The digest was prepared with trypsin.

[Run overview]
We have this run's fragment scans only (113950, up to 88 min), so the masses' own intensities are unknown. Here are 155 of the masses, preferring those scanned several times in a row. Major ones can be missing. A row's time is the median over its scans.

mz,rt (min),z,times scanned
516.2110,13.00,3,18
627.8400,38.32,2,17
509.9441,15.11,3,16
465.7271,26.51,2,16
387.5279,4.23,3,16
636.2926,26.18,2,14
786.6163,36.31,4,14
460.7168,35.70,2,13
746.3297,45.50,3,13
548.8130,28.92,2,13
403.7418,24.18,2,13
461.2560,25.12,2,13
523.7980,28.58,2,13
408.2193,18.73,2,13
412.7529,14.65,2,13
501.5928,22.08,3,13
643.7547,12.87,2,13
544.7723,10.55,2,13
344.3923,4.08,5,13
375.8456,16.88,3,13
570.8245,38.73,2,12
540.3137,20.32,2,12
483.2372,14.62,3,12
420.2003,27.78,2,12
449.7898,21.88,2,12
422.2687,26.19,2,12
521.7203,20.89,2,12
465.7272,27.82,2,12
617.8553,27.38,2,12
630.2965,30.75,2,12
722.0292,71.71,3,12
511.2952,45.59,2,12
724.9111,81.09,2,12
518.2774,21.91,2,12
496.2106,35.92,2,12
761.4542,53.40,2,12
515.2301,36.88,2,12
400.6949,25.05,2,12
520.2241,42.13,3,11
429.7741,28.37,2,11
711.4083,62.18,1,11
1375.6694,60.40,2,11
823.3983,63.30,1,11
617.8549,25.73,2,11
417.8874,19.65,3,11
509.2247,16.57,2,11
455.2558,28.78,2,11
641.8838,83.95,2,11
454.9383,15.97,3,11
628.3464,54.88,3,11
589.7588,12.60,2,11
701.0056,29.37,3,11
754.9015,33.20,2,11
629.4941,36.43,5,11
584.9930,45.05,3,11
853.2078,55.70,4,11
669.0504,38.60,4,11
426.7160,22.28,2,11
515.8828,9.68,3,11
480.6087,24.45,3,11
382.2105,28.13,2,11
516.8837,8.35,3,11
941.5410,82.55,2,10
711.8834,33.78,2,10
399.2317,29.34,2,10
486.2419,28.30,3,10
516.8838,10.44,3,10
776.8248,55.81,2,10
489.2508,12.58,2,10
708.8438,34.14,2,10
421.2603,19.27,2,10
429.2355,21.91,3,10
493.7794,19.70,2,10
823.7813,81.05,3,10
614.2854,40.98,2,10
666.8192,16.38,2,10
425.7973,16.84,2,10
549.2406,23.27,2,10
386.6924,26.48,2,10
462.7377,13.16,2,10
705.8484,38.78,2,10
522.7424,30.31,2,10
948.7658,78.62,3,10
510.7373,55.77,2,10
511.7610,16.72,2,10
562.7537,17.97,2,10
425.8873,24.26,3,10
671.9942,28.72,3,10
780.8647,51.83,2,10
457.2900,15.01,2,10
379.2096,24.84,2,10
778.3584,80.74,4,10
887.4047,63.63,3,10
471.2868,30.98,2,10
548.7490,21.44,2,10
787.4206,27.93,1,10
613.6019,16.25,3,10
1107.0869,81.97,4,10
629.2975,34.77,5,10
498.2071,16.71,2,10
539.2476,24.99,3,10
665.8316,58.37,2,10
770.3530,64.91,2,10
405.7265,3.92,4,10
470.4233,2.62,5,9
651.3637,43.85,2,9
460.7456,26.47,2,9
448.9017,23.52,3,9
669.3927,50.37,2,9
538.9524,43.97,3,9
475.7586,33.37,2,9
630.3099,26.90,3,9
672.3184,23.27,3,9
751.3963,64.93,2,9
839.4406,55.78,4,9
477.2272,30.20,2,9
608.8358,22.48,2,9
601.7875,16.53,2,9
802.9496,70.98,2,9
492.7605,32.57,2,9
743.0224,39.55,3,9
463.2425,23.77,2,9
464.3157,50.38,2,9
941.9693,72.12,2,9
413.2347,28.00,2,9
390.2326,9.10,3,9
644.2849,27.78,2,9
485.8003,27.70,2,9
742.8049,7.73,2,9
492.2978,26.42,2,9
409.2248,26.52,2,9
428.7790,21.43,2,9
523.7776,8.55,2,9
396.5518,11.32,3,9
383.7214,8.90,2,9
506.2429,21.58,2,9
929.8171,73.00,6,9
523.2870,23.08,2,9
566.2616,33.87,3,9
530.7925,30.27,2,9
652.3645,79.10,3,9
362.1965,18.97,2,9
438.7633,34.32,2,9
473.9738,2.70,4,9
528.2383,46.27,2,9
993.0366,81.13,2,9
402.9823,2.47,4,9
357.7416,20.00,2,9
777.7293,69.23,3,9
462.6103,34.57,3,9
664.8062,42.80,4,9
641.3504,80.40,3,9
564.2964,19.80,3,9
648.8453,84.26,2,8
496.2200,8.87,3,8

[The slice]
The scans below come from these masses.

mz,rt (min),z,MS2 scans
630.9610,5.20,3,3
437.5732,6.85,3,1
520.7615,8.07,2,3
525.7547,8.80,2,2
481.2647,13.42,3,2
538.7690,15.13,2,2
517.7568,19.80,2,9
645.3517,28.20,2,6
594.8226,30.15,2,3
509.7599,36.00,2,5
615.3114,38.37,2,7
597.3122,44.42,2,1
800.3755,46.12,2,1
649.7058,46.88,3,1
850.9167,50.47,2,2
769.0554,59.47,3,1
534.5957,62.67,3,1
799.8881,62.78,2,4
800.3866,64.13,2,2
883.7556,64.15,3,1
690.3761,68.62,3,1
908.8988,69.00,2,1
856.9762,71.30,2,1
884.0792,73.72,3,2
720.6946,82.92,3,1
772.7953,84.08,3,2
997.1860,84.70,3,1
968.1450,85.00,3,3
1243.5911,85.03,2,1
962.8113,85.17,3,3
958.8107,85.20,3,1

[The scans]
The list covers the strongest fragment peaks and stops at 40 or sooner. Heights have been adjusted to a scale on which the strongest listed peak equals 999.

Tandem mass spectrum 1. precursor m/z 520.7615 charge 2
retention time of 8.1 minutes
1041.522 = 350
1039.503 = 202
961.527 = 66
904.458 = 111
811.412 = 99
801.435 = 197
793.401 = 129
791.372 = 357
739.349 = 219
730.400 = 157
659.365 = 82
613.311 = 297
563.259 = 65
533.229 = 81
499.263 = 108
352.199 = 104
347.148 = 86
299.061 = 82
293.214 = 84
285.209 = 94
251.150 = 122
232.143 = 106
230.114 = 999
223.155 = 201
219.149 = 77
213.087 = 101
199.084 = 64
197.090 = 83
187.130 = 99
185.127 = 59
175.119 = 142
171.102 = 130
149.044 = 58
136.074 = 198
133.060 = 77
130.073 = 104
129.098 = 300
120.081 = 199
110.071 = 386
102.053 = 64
Fragment ions: 133.060 y1, 230.114 y2, 352.199 b3, 499.263 b4, 613.311 b5, 811.412 b7, 213.087 y2-NH3, 793.401 b7-H2O, 110.071 H immonium, 120.081 F immonium
Top candidate: ITHFNPTPN (very high)

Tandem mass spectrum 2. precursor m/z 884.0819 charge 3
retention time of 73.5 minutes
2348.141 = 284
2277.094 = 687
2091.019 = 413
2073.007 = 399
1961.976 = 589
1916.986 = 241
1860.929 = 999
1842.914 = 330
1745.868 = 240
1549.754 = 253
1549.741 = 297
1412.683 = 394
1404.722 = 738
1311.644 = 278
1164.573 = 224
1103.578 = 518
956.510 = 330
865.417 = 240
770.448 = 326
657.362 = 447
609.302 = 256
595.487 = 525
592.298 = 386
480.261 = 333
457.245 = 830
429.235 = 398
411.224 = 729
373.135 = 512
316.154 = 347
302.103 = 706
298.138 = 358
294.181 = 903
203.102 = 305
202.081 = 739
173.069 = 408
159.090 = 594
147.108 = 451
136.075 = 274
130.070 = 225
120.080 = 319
Fragment ions: 294.181 y2, 480.261 y3, 609.302 y4, 1164.573 y9, 1311.644 y10, 1412.683 y11, 1549.741 y12, 1860.929 y15, 1961.976 y16, 2091.019 y17, 2277.094 y18, 2348.141 y19, 302.103 b3, 373.135 b4, 1745.868 y14-H2O, 1842.914 y15-H2O, 2073.007 y17-H2O, 120.080 F immonium, 159.090 W immonium
Top candidate: N[+0.9840]GEAWETPLTHTFNAEQIEWFK isolated at M+1 (high)

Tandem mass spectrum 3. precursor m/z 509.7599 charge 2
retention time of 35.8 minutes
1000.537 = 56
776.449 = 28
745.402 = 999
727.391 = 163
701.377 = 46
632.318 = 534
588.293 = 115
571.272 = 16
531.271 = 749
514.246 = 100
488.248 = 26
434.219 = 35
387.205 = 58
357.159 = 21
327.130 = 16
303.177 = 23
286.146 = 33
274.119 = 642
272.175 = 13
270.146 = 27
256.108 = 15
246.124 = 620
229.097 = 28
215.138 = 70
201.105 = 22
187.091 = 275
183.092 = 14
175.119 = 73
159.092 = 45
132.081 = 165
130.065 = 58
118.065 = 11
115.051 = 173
Fragment ions: 175.119 y1, 303.177 y3, 434.219 y4, 531.271 y5, 632.318 y6, 745.402 y7, 274.119 b2, 387.205 b3, 488.248 b4, 514.246 y5-NH3, 727.391 y7-H2O, 256.108 b2-H2O, 246.124 a2, 215.138 internal LT, 357.159 internal PMGA, 159.092 W immonium
Top candidate: SWLTPMGAR (very high)

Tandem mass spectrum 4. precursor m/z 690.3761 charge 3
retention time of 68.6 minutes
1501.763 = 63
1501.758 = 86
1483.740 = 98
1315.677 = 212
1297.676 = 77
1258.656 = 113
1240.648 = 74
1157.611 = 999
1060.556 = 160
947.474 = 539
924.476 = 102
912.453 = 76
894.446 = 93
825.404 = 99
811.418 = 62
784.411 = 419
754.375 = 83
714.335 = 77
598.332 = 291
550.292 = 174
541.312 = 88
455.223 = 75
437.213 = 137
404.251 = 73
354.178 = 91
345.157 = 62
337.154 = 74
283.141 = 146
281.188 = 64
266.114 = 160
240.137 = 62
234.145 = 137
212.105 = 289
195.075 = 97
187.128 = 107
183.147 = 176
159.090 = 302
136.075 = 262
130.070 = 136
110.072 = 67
Fragment ions: no ion series assigned
Top candidate: unknown

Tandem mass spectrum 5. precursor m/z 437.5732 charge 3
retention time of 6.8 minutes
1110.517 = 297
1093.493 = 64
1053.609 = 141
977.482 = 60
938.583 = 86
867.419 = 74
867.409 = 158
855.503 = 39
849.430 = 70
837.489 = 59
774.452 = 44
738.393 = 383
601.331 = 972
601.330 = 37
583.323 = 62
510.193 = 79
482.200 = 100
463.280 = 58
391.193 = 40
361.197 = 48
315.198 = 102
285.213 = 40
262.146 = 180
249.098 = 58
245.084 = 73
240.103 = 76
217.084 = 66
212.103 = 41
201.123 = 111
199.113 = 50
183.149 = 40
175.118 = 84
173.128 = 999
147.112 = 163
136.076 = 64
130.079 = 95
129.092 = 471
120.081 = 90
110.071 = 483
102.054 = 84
Fragment ions: 147.112 y1, 315.198 y3, 938.583 y9, 1053.609 y10, 201.123 y2-NH3, 102.054 a1
Top candidate: EQDGSLRPLPAK (high)

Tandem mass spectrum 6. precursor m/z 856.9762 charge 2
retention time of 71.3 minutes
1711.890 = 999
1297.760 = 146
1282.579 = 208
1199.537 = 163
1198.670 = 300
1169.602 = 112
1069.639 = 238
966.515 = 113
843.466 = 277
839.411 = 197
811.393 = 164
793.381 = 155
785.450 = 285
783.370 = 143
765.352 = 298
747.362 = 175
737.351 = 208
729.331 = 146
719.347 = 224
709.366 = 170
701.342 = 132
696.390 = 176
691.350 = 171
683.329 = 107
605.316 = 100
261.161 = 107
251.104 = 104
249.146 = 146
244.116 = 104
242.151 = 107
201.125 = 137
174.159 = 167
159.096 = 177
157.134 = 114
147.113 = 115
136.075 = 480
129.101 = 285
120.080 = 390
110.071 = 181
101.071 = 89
Fragment ions: 147.113 y1, 696.390 y6, 843.466 y7, 1069.639 y9, 1198.670 y10, 1297.760 y11, 242.151 b3, 129.101 y1-H2O, 157.134 a2, 120.080 F immonium, 136.075 Y immonium
Top candidate: LAGSSVELLFSYSLVK (high)

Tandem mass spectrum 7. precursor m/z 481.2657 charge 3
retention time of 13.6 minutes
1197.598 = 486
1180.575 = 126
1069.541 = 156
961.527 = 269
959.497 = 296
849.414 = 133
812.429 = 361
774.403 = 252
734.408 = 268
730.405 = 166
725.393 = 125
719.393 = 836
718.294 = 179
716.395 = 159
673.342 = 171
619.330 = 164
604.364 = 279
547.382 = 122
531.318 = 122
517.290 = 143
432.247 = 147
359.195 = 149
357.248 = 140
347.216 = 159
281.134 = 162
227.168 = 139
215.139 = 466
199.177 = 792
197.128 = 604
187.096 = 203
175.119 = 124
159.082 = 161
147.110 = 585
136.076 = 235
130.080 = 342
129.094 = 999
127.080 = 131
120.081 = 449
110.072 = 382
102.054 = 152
Fragment ions: 147.110 y1, 357.248 y3, 531.318 y5, 725.393 y7, 812.429 y8, 959.497 y9, 774.403 b7, 1069.541 y10-H2O, 1197.598 y11-H2O, 199.177 a2, 110.072 H immonium, 120.081 F immonium
Top candidate: LIQQFSGHSSPLK (very high)

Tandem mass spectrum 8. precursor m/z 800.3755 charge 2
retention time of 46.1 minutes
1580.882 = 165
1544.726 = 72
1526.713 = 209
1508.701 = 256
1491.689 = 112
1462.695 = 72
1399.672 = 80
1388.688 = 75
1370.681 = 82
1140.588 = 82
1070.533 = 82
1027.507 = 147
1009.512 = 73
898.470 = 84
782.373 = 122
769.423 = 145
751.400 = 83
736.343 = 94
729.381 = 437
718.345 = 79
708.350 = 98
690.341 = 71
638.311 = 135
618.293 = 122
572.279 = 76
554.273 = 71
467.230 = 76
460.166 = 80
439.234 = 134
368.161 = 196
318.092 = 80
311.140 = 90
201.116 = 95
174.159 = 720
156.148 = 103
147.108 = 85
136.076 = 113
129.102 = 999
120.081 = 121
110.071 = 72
Fragment ions: 638.311 y5, 751.400 y6, 898.470 y7, 1027.507 y8, 1140.588 y9, 318.092 b3, 460.166 b5, 129.102 y1-H2O, 690.341 y12-H2O++, 120.081 F immonium, 136.076 Y immonium
Top candidate: DSDAAIEFINN[+0.9840]YVK (low); DSDAAIEFIN[+0.9840]NYVK (low)
Positional isomers that this scan does not fully resolve.

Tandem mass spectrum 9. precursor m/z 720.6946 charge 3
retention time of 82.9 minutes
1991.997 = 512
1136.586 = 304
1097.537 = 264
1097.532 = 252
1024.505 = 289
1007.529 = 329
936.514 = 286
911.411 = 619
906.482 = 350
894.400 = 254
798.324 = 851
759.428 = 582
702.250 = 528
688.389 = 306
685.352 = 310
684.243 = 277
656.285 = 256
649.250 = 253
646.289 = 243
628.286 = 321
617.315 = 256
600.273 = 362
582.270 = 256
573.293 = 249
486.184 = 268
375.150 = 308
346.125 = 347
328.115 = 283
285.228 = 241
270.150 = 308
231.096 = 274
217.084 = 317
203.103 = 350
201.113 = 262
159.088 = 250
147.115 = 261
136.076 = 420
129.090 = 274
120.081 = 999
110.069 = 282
Fragment ions: 147.115 y1, 688.389 y6, 759.428 y7, 906.482 y8, 1007.529 y9, 1136.586 y10, 798.324 b7, 911.411 b8, 1024.505 b9, 894.400 b8-NH3, 120.081 F immonium
Top candidate: LPENDNDIIETFADLEALK (high)

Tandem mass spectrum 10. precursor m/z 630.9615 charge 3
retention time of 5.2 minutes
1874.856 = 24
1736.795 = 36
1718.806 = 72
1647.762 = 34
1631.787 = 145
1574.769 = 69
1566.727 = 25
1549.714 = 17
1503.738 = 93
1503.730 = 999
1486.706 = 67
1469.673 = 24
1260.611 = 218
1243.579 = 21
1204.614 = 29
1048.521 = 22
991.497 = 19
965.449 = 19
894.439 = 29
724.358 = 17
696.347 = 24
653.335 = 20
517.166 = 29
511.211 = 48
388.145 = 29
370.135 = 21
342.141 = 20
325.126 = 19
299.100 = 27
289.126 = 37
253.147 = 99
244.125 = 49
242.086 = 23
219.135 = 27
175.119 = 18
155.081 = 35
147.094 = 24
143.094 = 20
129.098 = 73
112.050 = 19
Fragment ions: 175.119 y1, 653.335 y7, 894.439 y10, 991.497 y11, 1048.521 y12, 1204.614 y13, 1503.730 y16, 1574.769 y17, 1631.787 y18, 1718.806 y19, 388.145 b5, 1486.706 y16-NH3, 299.100 b4-H2O, 370.135 b5-H2O, 155.081 internal GP
Top candidate: GDSGAP[+15.9949]GERGPP[+15.9949]GAGGPP[+15.9949]GPR (moderate)

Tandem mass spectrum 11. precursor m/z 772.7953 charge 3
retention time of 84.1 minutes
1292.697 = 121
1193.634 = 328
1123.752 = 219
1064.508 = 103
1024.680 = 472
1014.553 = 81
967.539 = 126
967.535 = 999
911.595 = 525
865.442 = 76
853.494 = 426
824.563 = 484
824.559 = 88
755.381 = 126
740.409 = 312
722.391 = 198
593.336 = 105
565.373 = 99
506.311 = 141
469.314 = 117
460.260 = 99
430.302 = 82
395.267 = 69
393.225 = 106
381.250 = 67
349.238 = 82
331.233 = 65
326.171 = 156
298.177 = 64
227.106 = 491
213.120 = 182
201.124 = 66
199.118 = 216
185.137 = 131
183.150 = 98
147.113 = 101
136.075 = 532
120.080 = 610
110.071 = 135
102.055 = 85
Fragment ions: 147.113 y1, 331.233 y3, 430.302 y4, 824.559 y8, 911.595 y9, 1024.680 y10, 1123.752 y11, 393.225 b4, 506.311 b5, 593.336 b6, 740.409 b7, 853.494 b8, 967.535 b9, 1193.634 b11, 1292.697 b12, 722.391 b7-H2O, 201.124 internal IS, 298.177 internal ISP, 326.171 internal PEV, 395.267 internal PLLA, 565.373 internal PLLAVA, 102.055 E immonium, 110.071 H immonium, 120.080 F immonium
Top candidate: AIAHISFINPEVISPLLAVAIK (very high)

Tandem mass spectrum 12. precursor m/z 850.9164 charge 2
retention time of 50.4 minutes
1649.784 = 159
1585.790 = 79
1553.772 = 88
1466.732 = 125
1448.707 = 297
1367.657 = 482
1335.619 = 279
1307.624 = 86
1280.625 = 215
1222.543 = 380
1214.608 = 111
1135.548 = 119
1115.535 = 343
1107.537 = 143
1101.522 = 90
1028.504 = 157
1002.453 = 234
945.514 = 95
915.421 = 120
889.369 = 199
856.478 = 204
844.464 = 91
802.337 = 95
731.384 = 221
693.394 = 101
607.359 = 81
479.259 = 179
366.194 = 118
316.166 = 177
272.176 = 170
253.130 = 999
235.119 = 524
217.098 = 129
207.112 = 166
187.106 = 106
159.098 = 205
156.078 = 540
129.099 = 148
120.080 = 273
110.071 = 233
Fragment ions: 156.078 y1, 253.130 y2, 731.384 y6, 844.464 y7, 945.514 y8, 1280.625 y11, 1367.657 y12, 1466.732 y13, 1553.772 y14, 1222.543 b11, 1335.619 b12, 1448.707 b13, 235.119 y2-H2O, 217.098 b2-H2O, 316.166 b3-H2O, 207.112 a2, 1307.624 a12, 187.106 internal SV, 479.259 internal LHDI, 110.071 H immonium, 120.080 F immonium
Top candidate: FSVSGDYTLHDILPH (very high)

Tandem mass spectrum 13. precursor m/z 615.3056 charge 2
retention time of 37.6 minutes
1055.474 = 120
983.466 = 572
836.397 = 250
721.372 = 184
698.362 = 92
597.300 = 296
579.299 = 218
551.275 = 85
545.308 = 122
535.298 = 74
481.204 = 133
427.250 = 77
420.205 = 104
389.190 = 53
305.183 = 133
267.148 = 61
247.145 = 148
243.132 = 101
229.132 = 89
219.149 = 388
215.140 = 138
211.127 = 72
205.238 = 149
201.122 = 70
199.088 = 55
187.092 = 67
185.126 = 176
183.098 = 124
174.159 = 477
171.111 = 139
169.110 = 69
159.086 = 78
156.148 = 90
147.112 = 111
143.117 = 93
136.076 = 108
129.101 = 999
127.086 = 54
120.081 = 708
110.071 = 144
Fragment ions: 147.112 y1, 305.183 y3, 420.205 y4, 267.148 y5++, 721.372 y7, 836.397 y8, 983.466 y9, 247.145 b2, 129.101 y1-H2O, 229.132 b2-H2O, 219.149 a2, 120.081 F immonium
Top candidate: VFFDTSIN[+0.9840]GTK (very high)

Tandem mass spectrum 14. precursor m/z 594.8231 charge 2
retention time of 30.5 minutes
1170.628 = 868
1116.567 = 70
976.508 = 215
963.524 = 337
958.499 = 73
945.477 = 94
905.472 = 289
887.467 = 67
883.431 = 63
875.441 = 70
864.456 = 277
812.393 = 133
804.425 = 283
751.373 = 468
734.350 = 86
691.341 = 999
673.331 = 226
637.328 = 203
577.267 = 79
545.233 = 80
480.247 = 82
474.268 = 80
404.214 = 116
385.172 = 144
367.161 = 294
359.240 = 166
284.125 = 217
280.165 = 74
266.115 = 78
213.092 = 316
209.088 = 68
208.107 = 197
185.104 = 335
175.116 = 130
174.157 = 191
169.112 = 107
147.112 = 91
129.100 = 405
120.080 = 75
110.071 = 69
Fragment ions: 175.116 y1, 359.240 y3, 474.268 y4, 637.328 y5, 751.373 y6, 864.456 y7, 963.524 y8, 734.350 y6-NH3, 208.107 b2-H2O, 812.393 b7-H2O, 883.431 b8-H2O
Top candidate: QPVLNYDALR (very high)

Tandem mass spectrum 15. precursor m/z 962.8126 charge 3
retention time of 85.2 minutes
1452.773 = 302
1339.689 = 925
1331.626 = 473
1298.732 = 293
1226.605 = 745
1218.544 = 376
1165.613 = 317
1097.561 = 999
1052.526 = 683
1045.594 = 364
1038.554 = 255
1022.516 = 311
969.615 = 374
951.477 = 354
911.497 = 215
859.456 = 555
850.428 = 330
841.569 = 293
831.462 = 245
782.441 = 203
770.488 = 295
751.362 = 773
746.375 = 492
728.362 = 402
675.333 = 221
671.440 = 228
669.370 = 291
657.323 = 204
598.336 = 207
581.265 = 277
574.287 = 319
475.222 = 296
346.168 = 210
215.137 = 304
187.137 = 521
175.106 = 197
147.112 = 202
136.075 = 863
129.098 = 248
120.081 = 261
Fragment ions: 147.112 y1, 751.362 y7, 850.428 y8, 951.477 y9, 1052.526 y10, 1165.613 y11, 1218.544 b10, 1331.626 b11, 120.081 F immonium, 136.075 Y immonium
Top candidate: VW[+15.9949]LSFTHDTDILNYLTTVGLFDDGK (very low)

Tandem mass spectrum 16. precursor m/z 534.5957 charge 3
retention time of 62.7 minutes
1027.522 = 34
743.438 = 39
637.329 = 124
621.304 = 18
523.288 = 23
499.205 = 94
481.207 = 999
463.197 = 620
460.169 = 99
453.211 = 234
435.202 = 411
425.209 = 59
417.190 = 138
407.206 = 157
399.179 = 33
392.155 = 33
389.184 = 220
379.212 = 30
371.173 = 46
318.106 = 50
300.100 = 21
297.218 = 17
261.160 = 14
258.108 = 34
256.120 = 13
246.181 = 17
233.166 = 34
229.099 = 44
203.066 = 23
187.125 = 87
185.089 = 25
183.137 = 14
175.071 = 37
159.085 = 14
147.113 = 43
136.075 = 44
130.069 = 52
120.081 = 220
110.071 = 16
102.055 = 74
Fragment ions: 147.113 y1, 246.181 y2, 523.288 y4, 637.329 y5, 203.066 b2, 460.169 b5, 175.071 a2, 102.055 E immonium, 120.081 F immonium, 136.075 Y immonium
Top candidate: DSDAAIEFINNYVK isolated at M+3 (moderate)

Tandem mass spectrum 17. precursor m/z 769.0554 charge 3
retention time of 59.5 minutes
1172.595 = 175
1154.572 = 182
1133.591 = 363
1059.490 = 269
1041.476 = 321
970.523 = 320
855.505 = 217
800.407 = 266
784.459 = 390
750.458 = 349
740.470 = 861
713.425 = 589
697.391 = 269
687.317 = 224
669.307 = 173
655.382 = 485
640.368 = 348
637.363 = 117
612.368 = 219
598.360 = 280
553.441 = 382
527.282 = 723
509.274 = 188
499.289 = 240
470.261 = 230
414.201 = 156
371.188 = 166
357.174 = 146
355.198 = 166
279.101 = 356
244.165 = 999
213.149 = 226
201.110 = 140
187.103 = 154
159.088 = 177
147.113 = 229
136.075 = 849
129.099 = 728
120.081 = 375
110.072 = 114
Fragment ions: 147.113 y1, 244.165 y2, 713.425 y7, 784.459 y8, 855.505 y9, 970.523 y10, 1133.591 y11, 687.317 b6, 800.407 b7, 1059.490 b10, 669.307 b6-H2O, 1041.476 b10-H2O, 1154.572 b11-H2O, 279.101 internal YD, 136.075 Y immonium
Top candidate: VLEN[+0.9840]TEIGDSIYDAAGAELVPK (moderate)

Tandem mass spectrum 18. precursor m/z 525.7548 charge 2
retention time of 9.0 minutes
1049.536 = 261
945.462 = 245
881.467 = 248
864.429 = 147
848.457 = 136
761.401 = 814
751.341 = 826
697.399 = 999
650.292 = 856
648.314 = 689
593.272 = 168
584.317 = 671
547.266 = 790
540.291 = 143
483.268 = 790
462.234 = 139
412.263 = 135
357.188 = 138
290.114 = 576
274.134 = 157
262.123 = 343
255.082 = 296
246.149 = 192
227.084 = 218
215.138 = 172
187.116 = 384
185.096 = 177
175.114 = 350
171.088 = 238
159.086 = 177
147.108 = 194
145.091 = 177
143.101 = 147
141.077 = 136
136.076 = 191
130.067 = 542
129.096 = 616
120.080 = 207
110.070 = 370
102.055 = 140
Fragment ions: 547.266 y5, 274.134 y5++, 648.314 y6, 761.401 y7, 290.114 b2, 483.268 y5-CH4SO, 584.317 y6-CH4SO, 697.399 y7-CH4SO, 945.462 y8-H2O
Top candidate: SW[+15.9949]LTPM[+15.9949]GAR (very low); SW[+15.9949]LTP[+15.9949]MGAR (very low)
Positional isomers that this scan does not fully resolve.

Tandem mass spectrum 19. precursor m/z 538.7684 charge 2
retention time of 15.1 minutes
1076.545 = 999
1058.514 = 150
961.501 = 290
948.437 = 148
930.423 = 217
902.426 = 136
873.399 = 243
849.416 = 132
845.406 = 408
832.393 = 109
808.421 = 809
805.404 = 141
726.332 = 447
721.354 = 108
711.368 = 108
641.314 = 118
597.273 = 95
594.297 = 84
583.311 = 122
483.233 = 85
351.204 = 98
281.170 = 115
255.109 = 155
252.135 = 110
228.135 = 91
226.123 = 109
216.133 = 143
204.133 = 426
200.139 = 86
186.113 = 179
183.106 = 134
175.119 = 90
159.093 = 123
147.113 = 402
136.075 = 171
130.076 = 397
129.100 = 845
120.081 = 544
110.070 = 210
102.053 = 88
Fragment ions: 147.113 y1, 204.133 y2, 351.204 y3, 594.297 y5, 805.404 y7, 961.501 y8, 483.233 b4, 726.332 b6, 873.399 b7, 930.423 b8, 255.109 b2-NH3, 845.406 a7, 902.426 a8, 120.081 F immonium, 159.093 W immonium
Top candidate: DRPNWGFGK (very high)

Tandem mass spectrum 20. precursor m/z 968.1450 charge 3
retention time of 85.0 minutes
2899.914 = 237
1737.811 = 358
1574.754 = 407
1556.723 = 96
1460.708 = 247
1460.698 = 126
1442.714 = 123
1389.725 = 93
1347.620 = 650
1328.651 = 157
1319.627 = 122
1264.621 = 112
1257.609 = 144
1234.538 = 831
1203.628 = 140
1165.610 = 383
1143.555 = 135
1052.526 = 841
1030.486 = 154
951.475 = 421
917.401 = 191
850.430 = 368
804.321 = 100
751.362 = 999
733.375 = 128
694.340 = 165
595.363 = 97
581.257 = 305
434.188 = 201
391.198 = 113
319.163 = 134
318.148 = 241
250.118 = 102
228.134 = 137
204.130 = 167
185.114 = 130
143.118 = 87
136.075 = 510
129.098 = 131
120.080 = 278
Fragment ions: 319.163 y3, 434.188 y4, 581.257 y5, 694.340 y6, 751.362 y7, 850.430 y8, 951.475 y9, 1052.526 y10, 1165.610 y11, 1442.714 y13, 318.148 b2, 1234.538 b10, 1347.620 b11, 1460.708 b12, 1574.754 b13, 1737.811 b14, 1319.627 a11, 228.134 internal LN, 391.198 internal LNY, 120.080 F immonium, 136.075 Y immonium
Top candidate: VW[+31.9898]LSFTHDTDILNYLTTVGLFDDGK (high)

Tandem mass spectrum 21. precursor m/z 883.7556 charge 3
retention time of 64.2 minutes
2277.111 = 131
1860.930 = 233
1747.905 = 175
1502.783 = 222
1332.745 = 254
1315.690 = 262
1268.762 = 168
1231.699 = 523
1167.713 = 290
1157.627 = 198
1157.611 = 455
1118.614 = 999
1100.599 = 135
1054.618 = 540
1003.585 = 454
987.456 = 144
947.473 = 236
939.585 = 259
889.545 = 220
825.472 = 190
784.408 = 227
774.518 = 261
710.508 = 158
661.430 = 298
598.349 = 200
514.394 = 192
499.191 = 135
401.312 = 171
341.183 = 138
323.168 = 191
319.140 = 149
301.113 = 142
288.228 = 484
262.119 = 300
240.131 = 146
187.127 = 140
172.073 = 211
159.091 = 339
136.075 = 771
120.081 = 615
Fragment ions: 1860.930 y15, 2277.111 y18, 172.073 b2, 301.113 b3, 120.081 F immonium, 159.091 W immonium
Top candidate: NGEAWETPLTHTFNAEQIEWFK isolated at M+1 (very low)

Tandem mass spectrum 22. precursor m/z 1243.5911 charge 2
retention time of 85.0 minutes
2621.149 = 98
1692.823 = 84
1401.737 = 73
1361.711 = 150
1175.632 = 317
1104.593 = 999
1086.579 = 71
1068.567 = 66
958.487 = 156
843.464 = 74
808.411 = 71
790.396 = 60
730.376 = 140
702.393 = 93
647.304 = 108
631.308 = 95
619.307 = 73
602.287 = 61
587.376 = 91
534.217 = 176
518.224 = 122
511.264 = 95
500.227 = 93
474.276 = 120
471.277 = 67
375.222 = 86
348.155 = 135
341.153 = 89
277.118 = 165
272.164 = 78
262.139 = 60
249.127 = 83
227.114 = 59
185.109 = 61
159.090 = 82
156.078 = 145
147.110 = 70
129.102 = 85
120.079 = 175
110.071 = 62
Fragment ions: 147.110 y1, 262.139 y2, 375.222 y3, 587.376 y5, 1104.593 y10, 1175.632 y11, 1361.711 y12, 1692.823 y15, 277.118 b2, 348.155 b3, 534.217 b5, 647.304 b6, 129.102 y1-H2O, 1086.579 y10-H2O, 249.127 a2, 619.307 a6, 518.224 internal PGTFD, 631.308 internal PGTFDI, 120.079 F immonium, 159.090 W immonium
Top candidate: FEAADIFSDEWAPGTFDIVLDK (very high)

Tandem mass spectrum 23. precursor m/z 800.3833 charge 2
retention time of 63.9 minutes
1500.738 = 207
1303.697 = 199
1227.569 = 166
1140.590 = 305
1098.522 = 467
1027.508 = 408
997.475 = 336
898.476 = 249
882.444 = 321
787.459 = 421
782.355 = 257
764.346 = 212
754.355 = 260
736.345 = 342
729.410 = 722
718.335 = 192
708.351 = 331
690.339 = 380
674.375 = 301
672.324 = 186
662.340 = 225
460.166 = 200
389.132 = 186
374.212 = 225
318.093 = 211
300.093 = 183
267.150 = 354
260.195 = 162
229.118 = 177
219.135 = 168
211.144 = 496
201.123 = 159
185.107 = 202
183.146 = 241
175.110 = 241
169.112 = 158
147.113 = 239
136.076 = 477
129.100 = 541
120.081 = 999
Fragment ions: 147.113 y1, 898.476 y7, 1027.508 y8, 1140.590 y9, 318.093 b3, 389.132 b4, 460.166 b5, 690.339 y12-H2O++, 120.081 F immonium, 136.076 Y immonium
Top candidate: DSDAAIEFIN[+0.9840]NYVK (low); DSDAAIEFINN[+0.9840]YVK (very low)
Positional isomers that this scan does not fully resolve.

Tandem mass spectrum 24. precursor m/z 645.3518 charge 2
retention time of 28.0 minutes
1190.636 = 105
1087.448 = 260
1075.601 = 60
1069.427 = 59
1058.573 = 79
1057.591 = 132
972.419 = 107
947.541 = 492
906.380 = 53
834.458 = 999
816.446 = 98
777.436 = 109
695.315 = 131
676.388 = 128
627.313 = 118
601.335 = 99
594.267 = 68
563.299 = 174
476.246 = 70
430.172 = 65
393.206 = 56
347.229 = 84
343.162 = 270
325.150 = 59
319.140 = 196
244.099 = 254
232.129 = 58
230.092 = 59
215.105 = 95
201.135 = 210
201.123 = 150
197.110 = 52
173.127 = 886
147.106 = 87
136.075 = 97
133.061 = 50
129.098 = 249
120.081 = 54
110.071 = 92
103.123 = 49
Fragment ions: no ion series assigned
Top candidate: unknown

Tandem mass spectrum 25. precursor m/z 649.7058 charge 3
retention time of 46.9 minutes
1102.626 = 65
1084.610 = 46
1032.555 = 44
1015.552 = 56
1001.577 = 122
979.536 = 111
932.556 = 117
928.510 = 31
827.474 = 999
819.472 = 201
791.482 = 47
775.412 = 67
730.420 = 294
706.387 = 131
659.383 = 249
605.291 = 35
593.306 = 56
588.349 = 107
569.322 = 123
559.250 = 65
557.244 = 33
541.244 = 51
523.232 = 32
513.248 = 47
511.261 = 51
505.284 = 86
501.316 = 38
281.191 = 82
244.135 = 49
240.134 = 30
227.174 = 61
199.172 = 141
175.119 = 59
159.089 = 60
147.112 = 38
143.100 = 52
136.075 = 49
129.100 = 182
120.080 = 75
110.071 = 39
Fragment ions: 175.119 y1, 501.316 y4, 588.349 y5, 659.383 y6, 730.420 y7, 827.474 y8, 1015.552 y10, 227.174 b2, 706.387 b7, 819.472 b8, 932.556 b9, 1001.577 b10-H2O, 1102.626 b11-H2O, 791.482 a8, 240.134 internal PAA, 110.071 H immonium
Top candidate: LIIGHN[+0.9840]GILSTPAASNVIR (high)

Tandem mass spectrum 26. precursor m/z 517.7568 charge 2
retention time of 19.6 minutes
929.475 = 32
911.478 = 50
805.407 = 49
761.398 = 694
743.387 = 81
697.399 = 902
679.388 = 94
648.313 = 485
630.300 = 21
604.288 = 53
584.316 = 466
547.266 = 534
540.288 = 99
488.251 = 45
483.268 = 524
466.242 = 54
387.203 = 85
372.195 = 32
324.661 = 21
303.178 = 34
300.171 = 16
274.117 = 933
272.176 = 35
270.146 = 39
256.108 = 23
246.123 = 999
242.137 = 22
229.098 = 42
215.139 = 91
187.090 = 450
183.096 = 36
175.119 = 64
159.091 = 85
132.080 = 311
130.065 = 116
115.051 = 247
Relative to scan 3, this peptide measures about 15.99 Da heavier. Recurring here: scan 3's b2, b3, b4, y1 and y3. Shifted by that mass: that scan's y5 to 547.266, y6 to 648.313, y7 to 761.398.
Fragment ions: 175.119 y1, 303.178 y3, 547.266 y5, 648.313 y6, 324.661 y6++, 761.398 y7, 274.117 b2, 387.203 b3, 488.251 b4, 483.268 y5-CH4SO, 584.316 y6-CH4SO, 630.300 y6-H2O, 697.399 y7-CH4SO, 743.387 y7-H2O, 372.195 y7-H2O++, 929.475 y8-H2O, 256.108 b2-H2O, 246.123 a2, 215.139 internal LT, 272.176 internal WL-CO, 300.171 internal WL, 159.091 W immonium
Top candidate: SWLTPM[+15.9949]GAR (very high)

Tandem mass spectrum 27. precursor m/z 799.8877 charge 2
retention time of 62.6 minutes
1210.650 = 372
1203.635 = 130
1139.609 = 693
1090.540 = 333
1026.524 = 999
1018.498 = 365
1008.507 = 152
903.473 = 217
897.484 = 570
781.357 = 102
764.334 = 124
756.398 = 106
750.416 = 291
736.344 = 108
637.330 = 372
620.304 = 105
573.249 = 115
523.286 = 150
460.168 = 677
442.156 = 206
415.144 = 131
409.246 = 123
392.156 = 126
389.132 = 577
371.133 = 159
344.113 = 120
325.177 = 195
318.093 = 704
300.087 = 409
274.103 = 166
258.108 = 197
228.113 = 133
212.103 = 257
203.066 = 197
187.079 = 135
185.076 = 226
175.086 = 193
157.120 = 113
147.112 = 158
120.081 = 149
Fragment ions: 147.112 y1, 409.246 y3, 523.286 y4, 637.330 y5, 750.416 y6, 897.484 y7, 1026.524 y8, 1139.609 y9, 1210.650 y10, 203.066 b2, 318.093 b3, 389.132 b4, 460.168 b5, 573.249 b6, 620.304 y5-NH3, 1008.507 y8-H2O, 300.087 b3-H2O, 442.156 b5-H2O, 258.108 internal DAA, 274.103 internal SDA, 392.156 internal NNY, 120.081 F immonium
Top candidate: DSDAAIEFINNYVK (very high)

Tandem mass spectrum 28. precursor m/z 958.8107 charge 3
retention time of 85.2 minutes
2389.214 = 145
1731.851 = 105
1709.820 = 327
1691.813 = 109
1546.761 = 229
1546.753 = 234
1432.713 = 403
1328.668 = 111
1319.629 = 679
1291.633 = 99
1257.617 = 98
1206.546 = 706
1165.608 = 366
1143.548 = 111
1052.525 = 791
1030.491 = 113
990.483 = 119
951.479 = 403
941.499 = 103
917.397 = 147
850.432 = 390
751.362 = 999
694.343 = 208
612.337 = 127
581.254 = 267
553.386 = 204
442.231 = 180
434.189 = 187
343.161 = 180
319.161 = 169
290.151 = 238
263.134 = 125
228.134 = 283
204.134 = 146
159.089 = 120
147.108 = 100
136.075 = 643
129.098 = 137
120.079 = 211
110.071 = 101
Against scan 20, this peptide measures about 28.00 Da lighter. The peaks in common include scan 20's y4, y5, y6, y7, y8, y9, y10 and y11. Shifted by that mass: that scan's b2 to 290.151, b10 to 1206.546, b11 to 1319.629, b12 to 1432.713, b13 to 1546.753.
Fragment ions: 204.134 y2, 319.161 y3, 434.189 y4, 581.254 y5, 694.343 y6, 751.362 y7, 850.432 y8, 951.479 y9, 1052.525 y10, 1165.608 y11, 1328.668 y12, 290.151 b2, 1206.546 b10, 1319.629 b11, 1432.713 b12, 1546.753 b13, 1709.820 b14, 1691.813 b14-H2O, 1291.633 a11, 228.134 internal LN, 110.071 H immonium, 120.079 F immonium, 136.075 Y immonium, 159.089 W immonium
Top candidate: VW[+3.9949]LSFTHDTDILNYLTTVGLFDDGK (high)

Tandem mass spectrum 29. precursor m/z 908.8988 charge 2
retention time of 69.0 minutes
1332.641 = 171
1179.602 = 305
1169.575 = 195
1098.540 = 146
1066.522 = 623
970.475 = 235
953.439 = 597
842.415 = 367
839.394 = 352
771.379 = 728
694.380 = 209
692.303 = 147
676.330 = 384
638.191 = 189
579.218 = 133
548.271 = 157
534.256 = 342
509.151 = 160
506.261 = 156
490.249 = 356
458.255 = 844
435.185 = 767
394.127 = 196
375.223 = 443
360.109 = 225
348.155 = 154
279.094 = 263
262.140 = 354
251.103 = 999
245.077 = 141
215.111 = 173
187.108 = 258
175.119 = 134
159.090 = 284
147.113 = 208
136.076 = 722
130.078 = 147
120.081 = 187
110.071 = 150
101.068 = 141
Fragment ions: 147.113 y1, 262.140 y2, 375.223 y3, 490.249 y4, 676.330 y5, 839.394 y6, 953.439 y7, 1066.522 y8, 1179.602 y9, 279.094 b2, 394.127 b3, 509.151 b4, 638.191 b5, 251.103 a2, 245.077 internal DE, 579.218 internal NYWD, 136.076 Y immonium, 159.090 W immonium
Top candidate: DYDDELLNYWDIDK (very high)
Apparently also in the isolation window: DVYGIAWASNWQYAQQAPTDPWR/3 at m/z 908.43, with 175.119 y1, 435.185 b4, 548.271 b5, 771.379 y6, 842.415 y7, 970.475 y8, 1169.575 y10, 1332.641 y11

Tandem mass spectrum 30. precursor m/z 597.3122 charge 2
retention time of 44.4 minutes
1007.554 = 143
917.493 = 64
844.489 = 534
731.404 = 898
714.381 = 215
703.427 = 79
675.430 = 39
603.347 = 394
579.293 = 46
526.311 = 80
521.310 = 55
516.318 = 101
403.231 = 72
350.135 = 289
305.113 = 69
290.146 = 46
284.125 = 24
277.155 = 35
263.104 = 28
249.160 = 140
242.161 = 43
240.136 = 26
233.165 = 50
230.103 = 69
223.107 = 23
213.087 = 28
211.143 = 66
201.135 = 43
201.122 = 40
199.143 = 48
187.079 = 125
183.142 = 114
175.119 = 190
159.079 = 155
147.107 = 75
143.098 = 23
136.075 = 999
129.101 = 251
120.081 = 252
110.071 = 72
Fragment ions: 175.119 y1, 290.146 y2, 403.231 y3, 516.318 y4, 603.347 y5, 731.404 y6, 844.489 y7, 1007.554 y8, 350.135 b3, 714.381 y6-NH3, 159.079 a2, 201.122 internal SL, 249.160 internal YI-CO, 277.155 internal YI, 136.075 Y immonium
Top candidate: DAYIQSLIDR (very high)

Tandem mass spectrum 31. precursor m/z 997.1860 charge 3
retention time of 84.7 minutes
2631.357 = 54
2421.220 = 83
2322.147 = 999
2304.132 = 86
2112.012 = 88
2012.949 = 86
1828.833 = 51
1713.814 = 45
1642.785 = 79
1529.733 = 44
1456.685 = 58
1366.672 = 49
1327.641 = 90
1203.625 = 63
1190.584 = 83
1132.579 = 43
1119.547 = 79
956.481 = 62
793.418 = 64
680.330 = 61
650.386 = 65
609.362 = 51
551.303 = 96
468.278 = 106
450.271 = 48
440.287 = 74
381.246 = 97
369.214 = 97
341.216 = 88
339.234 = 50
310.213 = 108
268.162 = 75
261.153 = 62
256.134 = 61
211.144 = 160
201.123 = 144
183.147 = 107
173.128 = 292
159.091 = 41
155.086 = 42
Fragment ions: 261.153 y2, 680.330 y5, 793.418 y6, 956.481 y7, 1119.547 y8, 1190.584 y9, 1327.641 y10, 1456.685 y11, 1713.814 y13, 1828.833 y14, 2012.949 y16, 2112.012 y17, 2322.147 y19, 2421.220 y20, 2631.357 y22, 201.123 b2, 2304.132 y19-H2O, 650.386 b7-H2O, 173.128 a2, 211.144 internal PL, 310.213 internal PLV, 369.214 internal TGPL, 609.362 internal PLVAID, 159.091 W immonium
Top candidate: TVTGPLVPLVAIDAWEHAYYLQYQNK (very high)

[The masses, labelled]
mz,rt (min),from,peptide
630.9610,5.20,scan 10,GDSGAP[+15.9949]GERGPP[+15.9949]GAGGPP[+15.9949]GPR (uncertain)
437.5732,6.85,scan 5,EQDGSLRPLPAK
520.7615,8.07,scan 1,ITHFNPTPN
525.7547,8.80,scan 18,SW[+15.9949]LTPM[+15.9949]GAR (only a guess)
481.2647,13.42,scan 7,LIQQFSGHSSPLK
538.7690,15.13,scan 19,DRPNWGFGK
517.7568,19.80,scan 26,SWLTPM[+15.9949]GAR
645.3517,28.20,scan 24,unassigned
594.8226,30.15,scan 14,QPVLNYDALR
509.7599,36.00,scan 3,SWLTPMGAR
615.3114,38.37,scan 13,VFFDTSIN[+0.9840]GTK
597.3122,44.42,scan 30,DAYIQSLIDR
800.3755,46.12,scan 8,DSDAAIEFINN[+0.9840]YVK (site uncertain)
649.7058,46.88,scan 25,LIIGHN[+0.9840]GILSTPAASNVIR
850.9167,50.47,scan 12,FSVSGDYTLHDILPH
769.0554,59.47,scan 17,VLEN[+0.9840]TEIGDSIYDAAGAELVPK (uncertain)
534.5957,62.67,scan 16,DSDAAIEFINNYVK isolated at M+3 (uncertain)
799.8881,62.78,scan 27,DSDAAIEFINNYVK
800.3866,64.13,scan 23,DSDAAIEFIN[+0.9840]NYVK (only a guess)
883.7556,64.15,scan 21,NGEAWETPLTHTFNAEQIEWFK isolated at M+1 (only a guess)
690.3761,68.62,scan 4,unassigned
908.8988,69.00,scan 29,DYDDELLNYWDIDK
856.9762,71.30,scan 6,LAGSSVELLFSYSLVK
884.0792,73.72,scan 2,N[+0.9840]GEAWETPLTHTFNAEQIEWFK isolated at M+1
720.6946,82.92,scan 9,LPENDNDIIETFADLEALK
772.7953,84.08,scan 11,AIAHISFINPEVISPLLAVAIK
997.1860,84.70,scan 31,TVTGPLVPLVAIDAWEHAYYLQYQNK
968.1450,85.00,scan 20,VW[+31.9898]LSFTHDTDILNYLTTVGLFDDGK
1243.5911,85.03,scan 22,FEAADIFSDEWAPGTFDIVLDK
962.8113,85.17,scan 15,VW[+15.9949]LSFTHDTDILNYLTTVGLFDDGK (only a guess)
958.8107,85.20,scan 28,VW[+3.9949]LSFTHDTDILNYLTTVGLFDDGK